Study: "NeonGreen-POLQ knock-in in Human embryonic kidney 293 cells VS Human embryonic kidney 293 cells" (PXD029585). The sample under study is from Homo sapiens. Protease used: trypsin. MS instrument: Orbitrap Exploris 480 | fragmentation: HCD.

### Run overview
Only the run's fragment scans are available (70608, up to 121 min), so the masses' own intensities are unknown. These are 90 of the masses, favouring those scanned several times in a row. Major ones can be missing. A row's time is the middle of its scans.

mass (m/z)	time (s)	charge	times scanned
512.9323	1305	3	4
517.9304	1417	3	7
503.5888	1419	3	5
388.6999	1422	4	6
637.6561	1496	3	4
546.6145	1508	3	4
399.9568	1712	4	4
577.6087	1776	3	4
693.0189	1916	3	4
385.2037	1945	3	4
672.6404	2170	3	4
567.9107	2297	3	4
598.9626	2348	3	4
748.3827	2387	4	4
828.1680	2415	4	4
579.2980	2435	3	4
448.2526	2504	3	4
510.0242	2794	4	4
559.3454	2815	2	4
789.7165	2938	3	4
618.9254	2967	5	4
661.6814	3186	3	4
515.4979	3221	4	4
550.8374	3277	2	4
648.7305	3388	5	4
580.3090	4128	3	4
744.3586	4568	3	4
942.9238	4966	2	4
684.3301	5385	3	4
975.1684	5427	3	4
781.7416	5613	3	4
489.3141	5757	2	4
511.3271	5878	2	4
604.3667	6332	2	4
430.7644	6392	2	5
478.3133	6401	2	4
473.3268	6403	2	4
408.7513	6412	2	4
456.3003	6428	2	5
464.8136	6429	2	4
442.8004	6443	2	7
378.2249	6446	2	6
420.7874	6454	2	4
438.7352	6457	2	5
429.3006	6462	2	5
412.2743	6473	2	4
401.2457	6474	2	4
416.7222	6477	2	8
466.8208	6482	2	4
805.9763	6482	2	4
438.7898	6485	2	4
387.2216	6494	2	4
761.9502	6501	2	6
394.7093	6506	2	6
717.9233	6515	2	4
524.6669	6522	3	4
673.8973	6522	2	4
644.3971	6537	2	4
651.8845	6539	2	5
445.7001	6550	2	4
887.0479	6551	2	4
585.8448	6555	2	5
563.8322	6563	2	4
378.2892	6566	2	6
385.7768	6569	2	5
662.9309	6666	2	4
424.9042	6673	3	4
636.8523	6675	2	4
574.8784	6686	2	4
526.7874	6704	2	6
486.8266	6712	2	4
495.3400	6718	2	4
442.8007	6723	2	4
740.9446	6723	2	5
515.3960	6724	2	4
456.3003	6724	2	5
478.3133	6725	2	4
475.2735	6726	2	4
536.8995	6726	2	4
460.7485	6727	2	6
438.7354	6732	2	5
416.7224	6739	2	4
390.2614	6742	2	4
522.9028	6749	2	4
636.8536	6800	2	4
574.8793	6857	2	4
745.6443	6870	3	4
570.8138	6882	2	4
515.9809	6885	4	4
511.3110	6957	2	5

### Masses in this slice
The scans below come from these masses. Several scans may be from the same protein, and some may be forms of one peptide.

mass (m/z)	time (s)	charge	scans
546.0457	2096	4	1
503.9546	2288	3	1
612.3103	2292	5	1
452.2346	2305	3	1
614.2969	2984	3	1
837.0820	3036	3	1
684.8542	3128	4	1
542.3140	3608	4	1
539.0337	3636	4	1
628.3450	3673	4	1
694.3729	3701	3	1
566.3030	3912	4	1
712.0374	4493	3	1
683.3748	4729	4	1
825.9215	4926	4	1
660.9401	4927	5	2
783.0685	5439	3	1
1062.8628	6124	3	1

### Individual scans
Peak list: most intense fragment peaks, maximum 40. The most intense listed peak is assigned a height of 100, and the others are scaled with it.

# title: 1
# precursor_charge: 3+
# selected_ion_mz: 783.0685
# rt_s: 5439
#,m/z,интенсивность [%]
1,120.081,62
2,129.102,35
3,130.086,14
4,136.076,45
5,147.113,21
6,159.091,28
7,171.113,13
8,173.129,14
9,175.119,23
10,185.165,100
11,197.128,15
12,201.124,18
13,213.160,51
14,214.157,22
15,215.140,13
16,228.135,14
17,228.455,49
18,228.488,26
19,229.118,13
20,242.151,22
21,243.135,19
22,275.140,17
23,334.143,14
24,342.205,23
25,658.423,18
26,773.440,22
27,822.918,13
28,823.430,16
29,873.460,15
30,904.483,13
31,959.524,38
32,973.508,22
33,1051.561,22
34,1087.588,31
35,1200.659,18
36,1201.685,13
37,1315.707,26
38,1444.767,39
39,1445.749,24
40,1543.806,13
Peptide call: VLEMETTVEDLQWDIEKLR
Assignment confidence: 99%
From: E3 ubiquitin-protein ligase BRE1B (RNF40, O75150)
Identified fragments: 159.09 imm W | 173.13 internal TV-CO | 175.12 y1 | 185.17 a2 | 201.12 internal TV | 213.16 b2 | 214.16 internal LQ-CO | 215.14 internal LE-CO | 229.12 internal VE | 242.15 internal LQ | 243.14 internal LE | 342.21 b3 | 658.42 y5 | 773.44 y6 | 822.92 y13++ | 873.46 y14++ | 959.52 y7 | 1087.59 y8 | 1200.66 y9 | 1315.71 y10 | 1444.77 y11 | 1543.81 y12

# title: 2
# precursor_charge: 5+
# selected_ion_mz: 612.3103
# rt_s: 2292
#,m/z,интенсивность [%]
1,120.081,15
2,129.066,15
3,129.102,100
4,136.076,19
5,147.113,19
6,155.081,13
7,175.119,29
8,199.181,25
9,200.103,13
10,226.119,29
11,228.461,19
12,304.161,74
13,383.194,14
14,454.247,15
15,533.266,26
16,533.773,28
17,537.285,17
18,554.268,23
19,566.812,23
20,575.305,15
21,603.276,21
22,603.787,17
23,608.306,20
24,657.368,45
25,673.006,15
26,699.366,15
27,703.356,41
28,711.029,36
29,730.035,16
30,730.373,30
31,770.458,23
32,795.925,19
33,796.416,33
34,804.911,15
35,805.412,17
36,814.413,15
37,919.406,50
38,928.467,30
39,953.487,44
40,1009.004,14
Peptide call: EGTLAQQAAGPQGEEALEKHVVDKHASEK
Assignment confidence: 90%
From: MAP7 domain-containing protein 2 (MAP7D2, Q96T17)
Identified fragments: 129.10 y1-H2O | 147.11 y1 | 383.19 b4-H2O | 575.31 y10++ | 699.37 y6 | 711.03 y19+++ | 730.04 y20+++ | 730.37 y20+++ iso1 | 795.93 y14++ | 814.41 y7 | 953.49 y17++ | 1009.00 y18-NH3++

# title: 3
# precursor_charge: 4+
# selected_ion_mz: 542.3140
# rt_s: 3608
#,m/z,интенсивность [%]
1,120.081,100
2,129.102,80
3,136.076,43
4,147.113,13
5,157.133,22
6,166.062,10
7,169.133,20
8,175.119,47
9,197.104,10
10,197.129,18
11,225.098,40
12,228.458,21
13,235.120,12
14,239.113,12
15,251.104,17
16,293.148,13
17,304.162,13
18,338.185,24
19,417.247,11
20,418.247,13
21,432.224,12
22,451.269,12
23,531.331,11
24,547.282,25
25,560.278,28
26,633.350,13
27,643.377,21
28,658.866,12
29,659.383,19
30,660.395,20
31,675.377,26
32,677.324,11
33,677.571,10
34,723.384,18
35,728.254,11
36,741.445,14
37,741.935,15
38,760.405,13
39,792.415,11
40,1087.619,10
Peptide call: SHILPHPVVVADLLKDSAVR
Assignment confidence: 99%
From: Nucleolar pre-ribosomal-associated protein 1 (URB1, O60287)
Identified fragments: 175.12 y1 | 197.10 a2 | 225.10 b2 | 338.19 b3 | 451.27 b4 | 547.28 y5 | 633.35 b12++ | 643.38 y12++ | 675.38 y6 | 741.45 y14++ | 1087.62 y10

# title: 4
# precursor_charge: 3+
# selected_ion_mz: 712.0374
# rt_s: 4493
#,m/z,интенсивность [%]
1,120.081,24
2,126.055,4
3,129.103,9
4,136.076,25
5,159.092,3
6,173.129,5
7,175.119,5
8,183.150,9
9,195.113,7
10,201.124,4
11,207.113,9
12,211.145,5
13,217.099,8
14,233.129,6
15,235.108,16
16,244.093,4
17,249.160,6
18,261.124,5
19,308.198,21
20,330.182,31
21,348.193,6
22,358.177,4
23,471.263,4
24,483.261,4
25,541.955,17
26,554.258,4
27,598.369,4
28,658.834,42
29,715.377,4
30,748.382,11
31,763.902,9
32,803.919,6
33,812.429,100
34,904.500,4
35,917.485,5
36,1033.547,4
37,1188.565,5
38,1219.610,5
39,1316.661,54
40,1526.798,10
Peptide call: FSIYPPIPGEESSLRWAGK
Assignment confidence: 99%
From: Small ribosomal subunit protein uS11m (MRPS11, P82912)
Identified fragments: 120.08 imm F | 129.10 y1-H2O | 136.08 imm Y | 159.09 imm W | 173.13 internal SI-CO | 183.15 internal PI-CO | 195.11 internal PP | 201.12 internal SI | 207.11 a2 | 211.15 internal PI | 217.10 b2-H2O | 233.13 internal YP-CO | 235.11 b2 | 261.12 internal YP | 308.20 internal PPI | 330.18 b3-H2O | 348.19 b3 | 358.18 internal YPP | 471.26 internal IYPP | 658.83 y12++ | 715.38 y13++ | 763.90 y14++ | 803.92 y15-NH3++ | 812.43 y15++ | 904.50 y8 | 1033.55 y9 | 1219.61 y11 | 1316.66 y12 | 1526.80 y14

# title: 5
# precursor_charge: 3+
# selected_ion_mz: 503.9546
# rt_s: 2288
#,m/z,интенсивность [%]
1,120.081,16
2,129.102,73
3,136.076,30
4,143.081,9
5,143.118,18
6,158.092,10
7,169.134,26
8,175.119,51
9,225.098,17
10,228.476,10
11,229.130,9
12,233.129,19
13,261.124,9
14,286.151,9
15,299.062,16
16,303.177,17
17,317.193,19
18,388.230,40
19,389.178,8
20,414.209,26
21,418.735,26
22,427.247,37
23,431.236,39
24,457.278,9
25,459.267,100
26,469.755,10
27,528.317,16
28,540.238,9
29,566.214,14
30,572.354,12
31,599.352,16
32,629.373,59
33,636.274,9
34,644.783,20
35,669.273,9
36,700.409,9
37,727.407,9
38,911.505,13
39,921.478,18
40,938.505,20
Peptide call: KGTGIAAQT[Dehydrated]AGIAAAAR
Assignment confidence: 90%
From: Small ribosomal subunit protein uS11m (MRPS11, P82912)
Identified fragments: 143.08 internal AA | 158.09 y1-NH3 | 175.12 y1 | 229.13 y2-NH3 | 317.19 y3 | 388.23 y4 | 457.28 b5 | 459.27 y5 | 469.76 b11++ | 528.32 b6 | 572.35 y6 | 599.35 b7 | 629.37 y7 | 700.41 y8 | 727.41 b8 | 911.51 y10 | 921.48 b11-NH3 | 938.51 b11

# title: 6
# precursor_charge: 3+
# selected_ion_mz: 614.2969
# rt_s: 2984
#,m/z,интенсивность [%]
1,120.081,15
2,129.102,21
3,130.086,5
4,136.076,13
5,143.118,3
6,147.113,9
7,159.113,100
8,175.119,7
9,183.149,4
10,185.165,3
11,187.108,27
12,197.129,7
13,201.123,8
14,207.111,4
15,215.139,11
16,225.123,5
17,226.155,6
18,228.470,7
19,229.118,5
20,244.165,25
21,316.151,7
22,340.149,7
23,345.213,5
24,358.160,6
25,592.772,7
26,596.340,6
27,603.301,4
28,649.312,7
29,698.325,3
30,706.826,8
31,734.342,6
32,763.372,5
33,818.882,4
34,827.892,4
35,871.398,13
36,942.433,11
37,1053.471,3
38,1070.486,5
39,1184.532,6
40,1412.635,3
Peptide call: SVELDLNQAHMEETPK
Assignment confidence: 99%
From: Maternal embryonic leucine zipper kinase (MELK, Q14680)
Identified fragments: 129.10 y1-H2O | 130.09 y1-NH3 | 147.11 y1 | 159.11 a2 | 187.11 b2 | 226.16 y2-H2O | 229.12 y4-NH3++ | 244.17 y2 | 316.15 b3 | 340.15 internal ELD-H2O | 345.21 y3 | 358.16 internal ELD | 592.77 y10++ | 603.30 y5 | 649.31 y11++ | 706.83 y12++ | 734.34 y6 | 763.37 y13++ | 818.88 y14-H2O++ | 827.89 y14++ | 871.40 y7 | 942.43 y8 | 1053.47 y9-NH3 | 1070.49 y9 | 1184.53 y10 | 1412.64 y12

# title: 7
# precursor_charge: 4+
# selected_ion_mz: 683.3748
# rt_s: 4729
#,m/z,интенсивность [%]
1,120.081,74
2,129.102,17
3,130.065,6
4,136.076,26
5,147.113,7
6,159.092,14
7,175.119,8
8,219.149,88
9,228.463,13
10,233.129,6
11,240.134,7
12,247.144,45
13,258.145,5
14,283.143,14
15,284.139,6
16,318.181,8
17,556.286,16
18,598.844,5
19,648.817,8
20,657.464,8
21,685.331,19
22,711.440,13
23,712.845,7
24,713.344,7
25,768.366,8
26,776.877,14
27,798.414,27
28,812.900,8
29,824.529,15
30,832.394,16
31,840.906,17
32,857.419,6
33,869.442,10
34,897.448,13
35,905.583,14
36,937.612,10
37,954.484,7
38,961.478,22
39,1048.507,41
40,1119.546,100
Peptide call: KGLLGELILLQQQIQEHEEEARR
Assignment confidence: 90%
From: Isoform 2 of Dynamin-like GTPase OPA1, mitochondrial (OPA1, O60313-2) (or a close relative)
Identified fragments: 175.12 y1 | 648.82 y10++ | 711.44 b7 | 712.85 y11++ | 713.34 y11++ iso1 | 768.37 y12-NH3++ | 776.88 y12++ | 824.53 b8 | 832.39 y13-NH3++ | 840.91 y13++ | 897.45 y14++ | 937.61 b9
Probable second peptide in the scan: FVASYLEYAFR (2+), giving 247.14 b2 | 318.18 b3 | 556.29 y4 | 685.33 y5 | 798.41 y6 | 961.48 y7 | 1048.51 y8 | 1119.55 y9

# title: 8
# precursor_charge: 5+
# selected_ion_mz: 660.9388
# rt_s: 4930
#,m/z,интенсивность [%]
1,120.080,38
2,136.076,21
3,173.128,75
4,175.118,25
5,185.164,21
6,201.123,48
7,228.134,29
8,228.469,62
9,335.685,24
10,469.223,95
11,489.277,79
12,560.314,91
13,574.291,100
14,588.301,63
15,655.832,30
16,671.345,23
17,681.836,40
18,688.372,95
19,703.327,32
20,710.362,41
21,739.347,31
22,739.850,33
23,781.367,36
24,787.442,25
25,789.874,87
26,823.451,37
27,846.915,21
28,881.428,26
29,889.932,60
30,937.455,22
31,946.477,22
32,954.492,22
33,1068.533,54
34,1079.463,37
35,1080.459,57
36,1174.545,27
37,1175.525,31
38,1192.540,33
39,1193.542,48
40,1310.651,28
Peptide call: LSAMHGLIMGGLEVISITDNTPIPHN[Deamidated]GCRPR
Assignment confidence: 95%
From: Small ribosomal subunit protein uS11m (MRPS11, P82912)
Identified fragments: 173.13 a2 | 175.12 y1 | 201.12 b2 | 228.13 internal GGL | 469.22 y8++ | 574.29 y10++ | 588.30 y5 | 655.83 b13++ | 681.84 y12++ | 703.33 y6 | 710.36 b7 | 739.35 y13++ | 739.85 y13++ iso1 | 781.37 y14-NH3++ | 789.87 y14++ | 823.45 b8 | 889.93 y16++ | 946.48 y17++ | 954.49 b9 | 1068.53 b11 | 1310.65 b13

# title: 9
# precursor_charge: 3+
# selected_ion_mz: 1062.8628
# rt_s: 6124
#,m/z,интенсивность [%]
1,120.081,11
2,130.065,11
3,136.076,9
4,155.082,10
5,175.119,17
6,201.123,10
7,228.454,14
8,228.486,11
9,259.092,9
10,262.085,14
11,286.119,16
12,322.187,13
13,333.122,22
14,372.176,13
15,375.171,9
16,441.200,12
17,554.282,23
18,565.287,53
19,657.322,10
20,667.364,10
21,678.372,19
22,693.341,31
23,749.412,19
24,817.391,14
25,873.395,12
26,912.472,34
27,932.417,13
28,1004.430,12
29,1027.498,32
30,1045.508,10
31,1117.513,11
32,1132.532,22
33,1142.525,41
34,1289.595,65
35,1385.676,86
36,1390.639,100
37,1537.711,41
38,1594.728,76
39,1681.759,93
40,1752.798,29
Peptide call: EELISIPEFSPVSEMIPGVSLDQNGTGNAR
Assignment confidence: 90%
From: MAP7 domain-containing protein 2 (MAP7D2, Q96T17)
Identified fragments: 120.08 imm F | 175.12 y1 | 259.09 b2 | 372.18 b3 | 554.28 b5-H2O | 657.32 internal PEFSPV | 667.36 b6-H2O | 693.34 y14++ | 817.39 y8 | 932.42 y9 | 1027.50 y10-H2O | 1045.51 y10 | 1132.53 y11 | 1385.68 y14

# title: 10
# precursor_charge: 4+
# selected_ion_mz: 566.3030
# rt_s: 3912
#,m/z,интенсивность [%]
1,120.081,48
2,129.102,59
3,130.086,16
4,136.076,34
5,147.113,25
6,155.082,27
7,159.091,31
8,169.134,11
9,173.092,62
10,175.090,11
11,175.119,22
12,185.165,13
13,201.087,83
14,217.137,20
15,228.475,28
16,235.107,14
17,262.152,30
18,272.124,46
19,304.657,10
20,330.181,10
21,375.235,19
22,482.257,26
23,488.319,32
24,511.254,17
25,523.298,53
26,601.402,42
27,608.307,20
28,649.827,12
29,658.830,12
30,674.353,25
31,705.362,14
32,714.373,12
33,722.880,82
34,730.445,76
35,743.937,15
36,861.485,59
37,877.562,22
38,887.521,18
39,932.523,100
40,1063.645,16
Peptide call: FSIYPPIPGEESSLRWAGKK
Assignment confidence: 90%
From: Small ribosomal subunit protein uS11m (MRPS11, P82912)
Identified fragments: 120.08 imm F | 129.10 y1-H2O | 130.09 y1-NH3 | 136.08 imm Y | 147.11 y1 | 159.09 imm W | 235.11 b2 | 330.18 b3-H2O | 482.26 y13+++ | 511.25 b4 | 608.31 b5 | 674.35 y12++ | 705.36 b6 | 714.37 y13-NH3++ | 722.88 y13++

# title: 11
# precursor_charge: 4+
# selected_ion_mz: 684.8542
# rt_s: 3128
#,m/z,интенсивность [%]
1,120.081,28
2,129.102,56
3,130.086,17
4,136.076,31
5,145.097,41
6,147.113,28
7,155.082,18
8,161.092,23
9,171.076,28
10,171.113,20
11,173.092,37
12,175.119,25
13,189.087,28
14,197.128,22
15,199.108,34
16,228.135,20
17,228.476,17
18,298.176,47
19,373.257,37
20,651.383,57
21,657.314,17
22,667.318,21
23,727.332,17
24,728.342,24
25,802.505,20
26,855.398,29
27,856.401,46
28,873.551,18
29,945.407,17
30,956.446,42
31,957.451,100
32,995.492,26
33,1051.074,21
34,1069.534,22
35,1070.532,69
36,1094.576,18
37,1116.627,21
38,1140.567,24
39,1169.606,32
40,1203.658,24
Peptide call: ATSTSTSGAGDVGKEALSGGEASLVEKVK
Assignment confidence: 90%
From: MAP7 domain-containing protein 2 (MAP7D2, Q96T17)
Identified fragments: 129.10 y1-H2O | 130.09 y1-NH3 | 145.10 a2 | 147.11 y1 | 155.08 b2-H2O | 173.09 b2 | 802.51 y7 | 1094.58 y23++ | 1116.63 y11 | 1203.66 y12

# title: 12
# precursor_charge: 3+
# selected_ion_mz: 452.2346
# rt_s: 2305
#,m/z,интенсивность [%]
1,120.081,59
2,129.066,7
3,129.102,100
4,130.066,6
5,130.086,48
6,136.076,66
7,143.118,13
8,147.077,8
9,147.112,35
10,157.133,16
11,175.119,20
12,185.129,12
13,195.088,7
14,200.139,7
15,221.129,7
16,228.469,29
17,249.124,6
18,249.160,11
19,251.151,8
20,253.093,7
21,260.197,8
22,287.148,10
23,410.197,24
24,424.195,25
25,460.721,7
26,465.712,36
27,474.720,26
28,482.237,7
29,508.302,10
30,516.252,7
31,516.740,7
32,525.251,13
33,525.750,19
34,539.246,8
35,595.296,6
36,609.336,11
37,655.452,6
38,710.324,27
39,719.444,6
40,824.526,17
Peptide call: FRYQDHTFLK
Assignment confidence: 98%
From: Nucleolar pre-ribosomal-associated protein 1 (URB1, O60287)
Identified fragments: 120.08 imm F | 129.10 y1-H2O | 130.09 y1-NH3 | 136.08 imm Y | 147.11 y1 | 221.13 internal TF-CO | 249.12 internal TF | 253.09 internal DH | 260.20 y2 | 287.15 b2-NH3 | 424.20 b6++ | 465.71 b7-H2O++ | 474.72 b7++ | 539.25 b8-H2O++ | 595.30 b4 | 710.32 b5

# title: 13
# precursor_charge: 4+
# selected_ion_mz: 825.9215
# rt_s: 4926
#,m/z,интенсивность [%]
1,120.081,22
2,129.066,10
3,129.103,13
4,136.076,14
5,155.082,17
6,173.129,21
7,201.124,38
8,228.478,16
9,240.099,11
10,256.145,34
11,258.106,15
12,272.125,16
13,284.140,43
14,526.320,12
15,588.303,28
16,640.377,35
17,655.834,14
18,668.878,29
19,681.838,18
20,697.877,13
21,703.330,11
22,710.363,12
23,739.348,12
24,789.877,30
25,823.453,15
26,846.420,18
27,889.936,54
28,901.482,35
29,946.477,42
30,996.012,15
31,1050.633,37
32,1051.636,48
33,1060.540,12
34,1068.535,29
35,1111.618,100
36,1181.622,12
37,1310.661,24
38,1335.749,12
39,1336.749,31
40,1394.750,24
The same neutral mass as scan 8, in a different charge state and at about the same time. Recurring here: that scan's b13++, y5, y6, y12++, y13++, y14++, y16++ and y17++.
Peptide call: LSAMHGLIMGGLEVISITDNTPIPHN[Deamidated]GCRPR
Assignment confidence: 85%
Close rivals: something unlisted, probability 15%
From: Small ribosomal subunit protein uS11m (MRPS11, P82912)
Identified fragments: 173.13 a2 | 201.12 b2 | 588.30 y5 | 655.83 b13++ | 681.84 y12++ | 703.33 y6 | 710.36 b7 | 739.35 y13++ | 789.88 y14++ | 823.45 b8 | 846.42 y15++ | 889.94 y16++ | 946.48 y17++ | 996.01 y18++ | 1060.54 y19++ | 1068.54 b11 | 1181.62 b12 | 1310.66 b13

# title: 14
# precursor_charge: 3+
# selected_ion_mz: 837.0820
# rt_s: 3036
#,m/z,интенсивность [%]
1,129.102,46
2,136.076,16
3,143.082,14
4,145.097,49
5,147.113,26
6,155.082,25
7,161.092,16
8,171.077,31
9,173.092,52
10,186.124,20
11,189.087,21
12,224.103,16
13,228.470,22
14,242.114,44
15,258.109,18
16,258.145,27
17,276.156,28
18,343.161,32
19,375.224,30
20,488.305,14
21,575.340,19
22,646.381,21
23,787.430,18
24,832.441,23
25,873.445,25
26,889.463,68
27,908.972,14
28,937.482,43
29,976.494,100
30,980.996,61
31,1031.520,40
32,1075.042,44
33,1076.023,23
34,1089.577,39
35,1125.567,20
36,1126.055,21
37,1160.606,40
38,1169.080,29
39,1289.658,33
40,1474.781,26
Against scan 11, this peptide measures about 227.16 Da lighter. Recurring here: scan 11's b2 and y1. Moved by the same mass, divided by the ion's charge: that scan's y7 to 575.34 (y5 here), y11 to 889.46 (y9 here), y12 to 976.49 (y10 here), y23++ to 981.00 (y21++ here).
Peptide call: ATSTSTSGAGDVGKEALSGGEASLVEK
Assignment confidence: 99%
From: MAP7 domain-containing protein 2 (MAP7D2, Q96T17)
Identified fragments: 129.10 y1-H2O | 145.10 a2 | 147.11 y1 | 155.08 b2-H2O | 161.09 internal TS-CO | 171.08 internal TS-H2O | 173.09 b2 | 186.12 internal GK | 189.09 internal TS | 242.11 b3-H2O | 258.11 internal GEA | 258.15 y2-H2O | 276.16 y2 | 343.16 b4-H2O | 375.22 y3 | 488.31 y4 | 575.34 y5 | 646.38 y6 | 787.43 y16++ | 832.44 y8 | 873.45 y18++ | 889.46 y9 | 908.97 y19++ | 937.48 y20++ | 976.49 y10 | 981.00 y21++ | 1031.52 y22++ | 1075.04 y23++ | 1089.58 y11 | 1125.57 y24++ | 1160.61 y12 | 1169.08 y25++ | 1289.66 y13 | 1474.78 y15

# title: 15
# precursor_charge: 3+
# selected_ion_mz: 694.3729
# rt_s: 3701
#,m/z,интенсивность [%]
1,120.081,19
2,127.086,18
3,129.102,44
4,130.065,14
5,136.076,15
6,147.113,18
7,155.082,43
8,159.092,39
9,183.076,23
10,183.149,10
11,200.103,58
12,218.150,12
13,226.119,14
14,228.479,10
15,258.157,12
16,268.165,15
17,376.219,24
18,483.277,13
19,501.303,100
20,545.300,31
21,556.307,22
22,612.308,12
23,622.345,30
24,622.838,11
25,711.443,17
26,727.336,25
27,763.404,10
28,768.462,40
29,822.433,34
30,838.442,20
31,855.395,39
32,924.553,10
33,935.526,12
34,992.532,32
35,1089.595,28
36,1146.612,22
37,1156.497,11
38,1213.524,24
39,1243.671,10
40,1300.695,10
Peptide call: AQLKDPQGPGPGLEAFVSAAK
Assignment confidence: 99%
From: Nucleolar pre-ribosomal-associated protein 1 (URB1, O60287)
Identified fragments: 120.08 imm F | 127.09 internal GP-CO | 129.10 y1-H2O | 147.11 y1 | 155.08 internal GP | 183.08 b2-NH3 | 200.10 b2 | 218.15 y2 | 226.12 internal PQ | 268.17 internal PGL | 376.22 y4 | 545.30 y11++ | 556.31 b5 | 763.40 y16++ | 822.43 y8 | 838.44 b8 | 935.53 y9 | 1089.60 y11 | 1243.67 y13 | 1300.70 y14
Probable second peptide in the scan: RTPQEDQWDGVGPIPGLSK (3+), giving 258.16 b2 | 501.30 y5 | 612.31 b5 | 711.44 y7 | 727.34 b6 | 768.46 y8 | 855.40 b7 | 924.55 y10 | 1156.50 b9 | 1213.52 b10

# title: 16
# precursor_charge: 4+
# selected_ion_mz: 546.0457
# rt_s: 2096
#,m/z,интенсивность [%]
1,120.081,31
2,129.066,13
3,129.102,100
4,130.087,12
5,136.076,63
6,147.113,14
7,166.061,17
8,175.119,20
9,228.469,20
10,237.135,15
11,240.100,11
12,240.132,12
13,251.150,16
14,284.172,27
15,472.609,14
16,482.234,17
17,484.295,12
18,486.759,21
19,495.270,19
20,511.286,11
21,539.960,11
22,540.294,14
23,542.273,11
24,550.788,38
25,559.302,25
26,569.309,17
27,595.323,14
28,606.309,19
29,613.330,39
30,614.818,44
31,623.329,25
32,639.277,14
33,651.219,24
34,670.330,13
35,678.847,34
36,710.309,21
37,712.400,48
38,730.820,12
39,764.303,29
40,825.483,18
Peptide call: KETEIRSQQQQLVESLHK
Assignment confidence: 99%
From: Nucleoporin p54 (NUP54, Q7Z3B4)
Identified fragments: 129.10 y1-H2O | 130.09 y1-NH3 | 147.11 y1 | 240.13 b2-H2O | 251.15 internal LH | 284.17 y2 | 486.76 b8++ | 542.27 b9-NH3++ | 550.79 b9++ | 595.32 y5-H2O | 606.31 b10-NH3++ | 613.33 y5 | 614.82 b10++ | 670.33 b11-NH3++ | 678.85 b11++ | 712.40 y6 | 825.48 y7

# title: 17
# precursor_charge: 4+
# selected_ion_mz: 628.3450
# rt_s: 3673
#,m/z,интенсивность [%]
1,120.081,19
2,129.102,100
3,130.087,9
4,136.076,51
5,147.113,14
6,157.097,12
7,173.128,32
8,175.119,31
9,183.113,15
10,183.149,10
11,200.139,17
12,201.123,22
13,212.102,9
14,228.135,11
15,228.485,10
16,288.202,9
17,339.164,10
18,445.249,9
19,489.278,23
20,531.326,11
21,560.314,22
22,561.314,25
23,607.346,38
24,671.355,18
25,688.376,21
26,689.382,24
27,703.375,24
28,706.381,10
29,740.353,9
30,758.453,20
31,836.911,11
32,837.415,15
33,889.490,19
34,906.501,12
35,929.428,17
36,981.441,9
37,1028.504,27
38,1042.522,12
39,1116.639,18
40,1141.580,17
Peptide call: GVISEQGLREEVPPILQHHMLK
Assignment confidence: 60%
Close rivals: something unlisted, probability 40%
From: Nucleolar pre-ribosomal-associated protein 1 (URB1, O60287), if the peptide is right
Identified fragments: 129.10 a2 | 130.09 y1-NH3 | 147.11 y1 | 157.10 b2 | 607.35 y10++ | 906.50 y7 | 1116.64 y9

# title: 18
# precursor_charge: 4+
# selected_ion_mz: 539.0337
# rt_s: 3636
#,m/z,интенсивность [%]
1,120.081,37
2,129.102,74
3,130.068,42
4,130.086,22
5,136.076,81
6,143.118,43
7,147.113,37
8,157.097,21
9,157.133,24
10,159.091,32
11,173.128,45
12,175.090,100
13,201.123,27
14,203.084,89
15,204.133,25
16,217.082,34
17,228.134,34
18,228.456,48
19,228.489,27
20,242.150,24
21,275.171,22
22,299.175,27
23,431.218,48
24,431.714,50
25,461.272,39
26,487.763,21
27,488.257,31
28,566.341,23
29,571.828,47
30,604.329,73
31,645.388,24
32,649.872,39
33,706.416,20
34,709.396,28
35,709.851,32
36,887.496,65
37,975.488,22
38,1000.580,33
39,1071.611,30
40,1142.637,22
Peptide call: QHQTRLDIISEDISELQK
Assignment confidence: 60%
Close rivals: something unlisted, probability 40%
From: Nucleoporin p54 (NUP54, Q7Z3B4), if the peptide is right
Identified fragments: 129.10 y1-H2O | 130.09 y1-NH3 | 147.11 y1 | 275.17 y2 | 431.22 b7-H2O++ | 431.71 b7-NH3++ | 487.76 b8-H2O++ | 488.26 b8-NH3++ | 604.33 y5 | 709.85 b12-H2O++ | 975.49 b8-NH3
Probable second peptide in the scan: MALGVAAINQAIKEGK (3+), giving 203.08 b2 | 204.13 y2 | 461.27 y4 | 887.50 y8 | 1000.58 y9 | 1071.61 y10

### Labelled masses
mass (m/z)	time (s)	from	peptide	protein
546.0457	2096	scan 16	KETEIRSQQQQLVESLHK	NUP54
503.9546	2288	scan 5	KGTGIAAQT[Dehydrated]AGIAAAAR	MRPS11
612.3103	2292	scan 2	EGTLAQQAAGPQGEEALEKHVVDKHASEK	MAP7D2
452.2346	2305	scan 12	FRYQDHTFLK	URB1
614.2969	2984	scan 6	SVELDLNQAHMEETPK	MELK
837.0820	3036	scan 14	ATSTSTSGAGDVGKEALSGGEASLVEK	MAP7D2
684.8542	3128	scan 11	ATSTSTSGAGDVGKEALSGGEASLVEKVK	MAP7D2
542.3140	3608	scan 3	SHILPHPVVVADLLKDSAVR	URB1
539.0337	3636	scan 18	QHQTRLDIISEDISELQK (uncertain)	NUP54, if the peptide is right
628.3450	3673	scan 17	GVISEQGLREEVPPILQHHMLK (uncertain)	URB1, if the peptide is right
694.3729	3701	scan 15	AQLKDPQGPGPGLEAFVSAAK	URB1
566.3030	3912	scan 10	FSIYPPIPGEESSLRWAGKK	MRPS11
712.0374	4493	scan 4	FSIYPPIPGEESSLRWAGK	MRPS11
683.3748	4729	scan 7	KGLLGELILLQQQIQEHEEEARR	OPA1 (or a close relative)
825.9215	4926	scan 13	LSAMHGLIMGGLEVISITDNTPIPHN[Deamidated]GCRPR	MRPS11
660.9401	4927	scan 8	LSAMHGLIMGGLEVISITDNTPIPHN[Deamidated]GCRPR	MRPS11
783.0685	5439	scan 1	VLEMETTVEDLQWDIEKLR	RNF40
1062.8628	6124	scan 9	EELISIPEFSPVSEMIPGVSLDQNGTGNAR	MAP7D2

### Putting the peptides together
- Scans 2, 9, 11 and 14: 4 peptides of MAP7 domain-containing protein 2 (MAP7D2, Q96T17). These scans cover residues 229-257, 344-372 and 655-684 of its 732 residues.
- Scans 3, 12 and 15: 3 peptides of Nucleolar pre-ribosomal-associated protein 1 (URB1, O60287). These scans cover residues 37-57, 1440-1449 and 2127-2146 of its 2271 residues. Scan 17 may belong here too.
- Scans 4, 5, 8, 10 and 13: 4 peptides of Small ribosomal subunit protein uS11m (MRPS11, P82912). These scans cover residues 60-79, 122-138 and 159-189 of its 194 residues.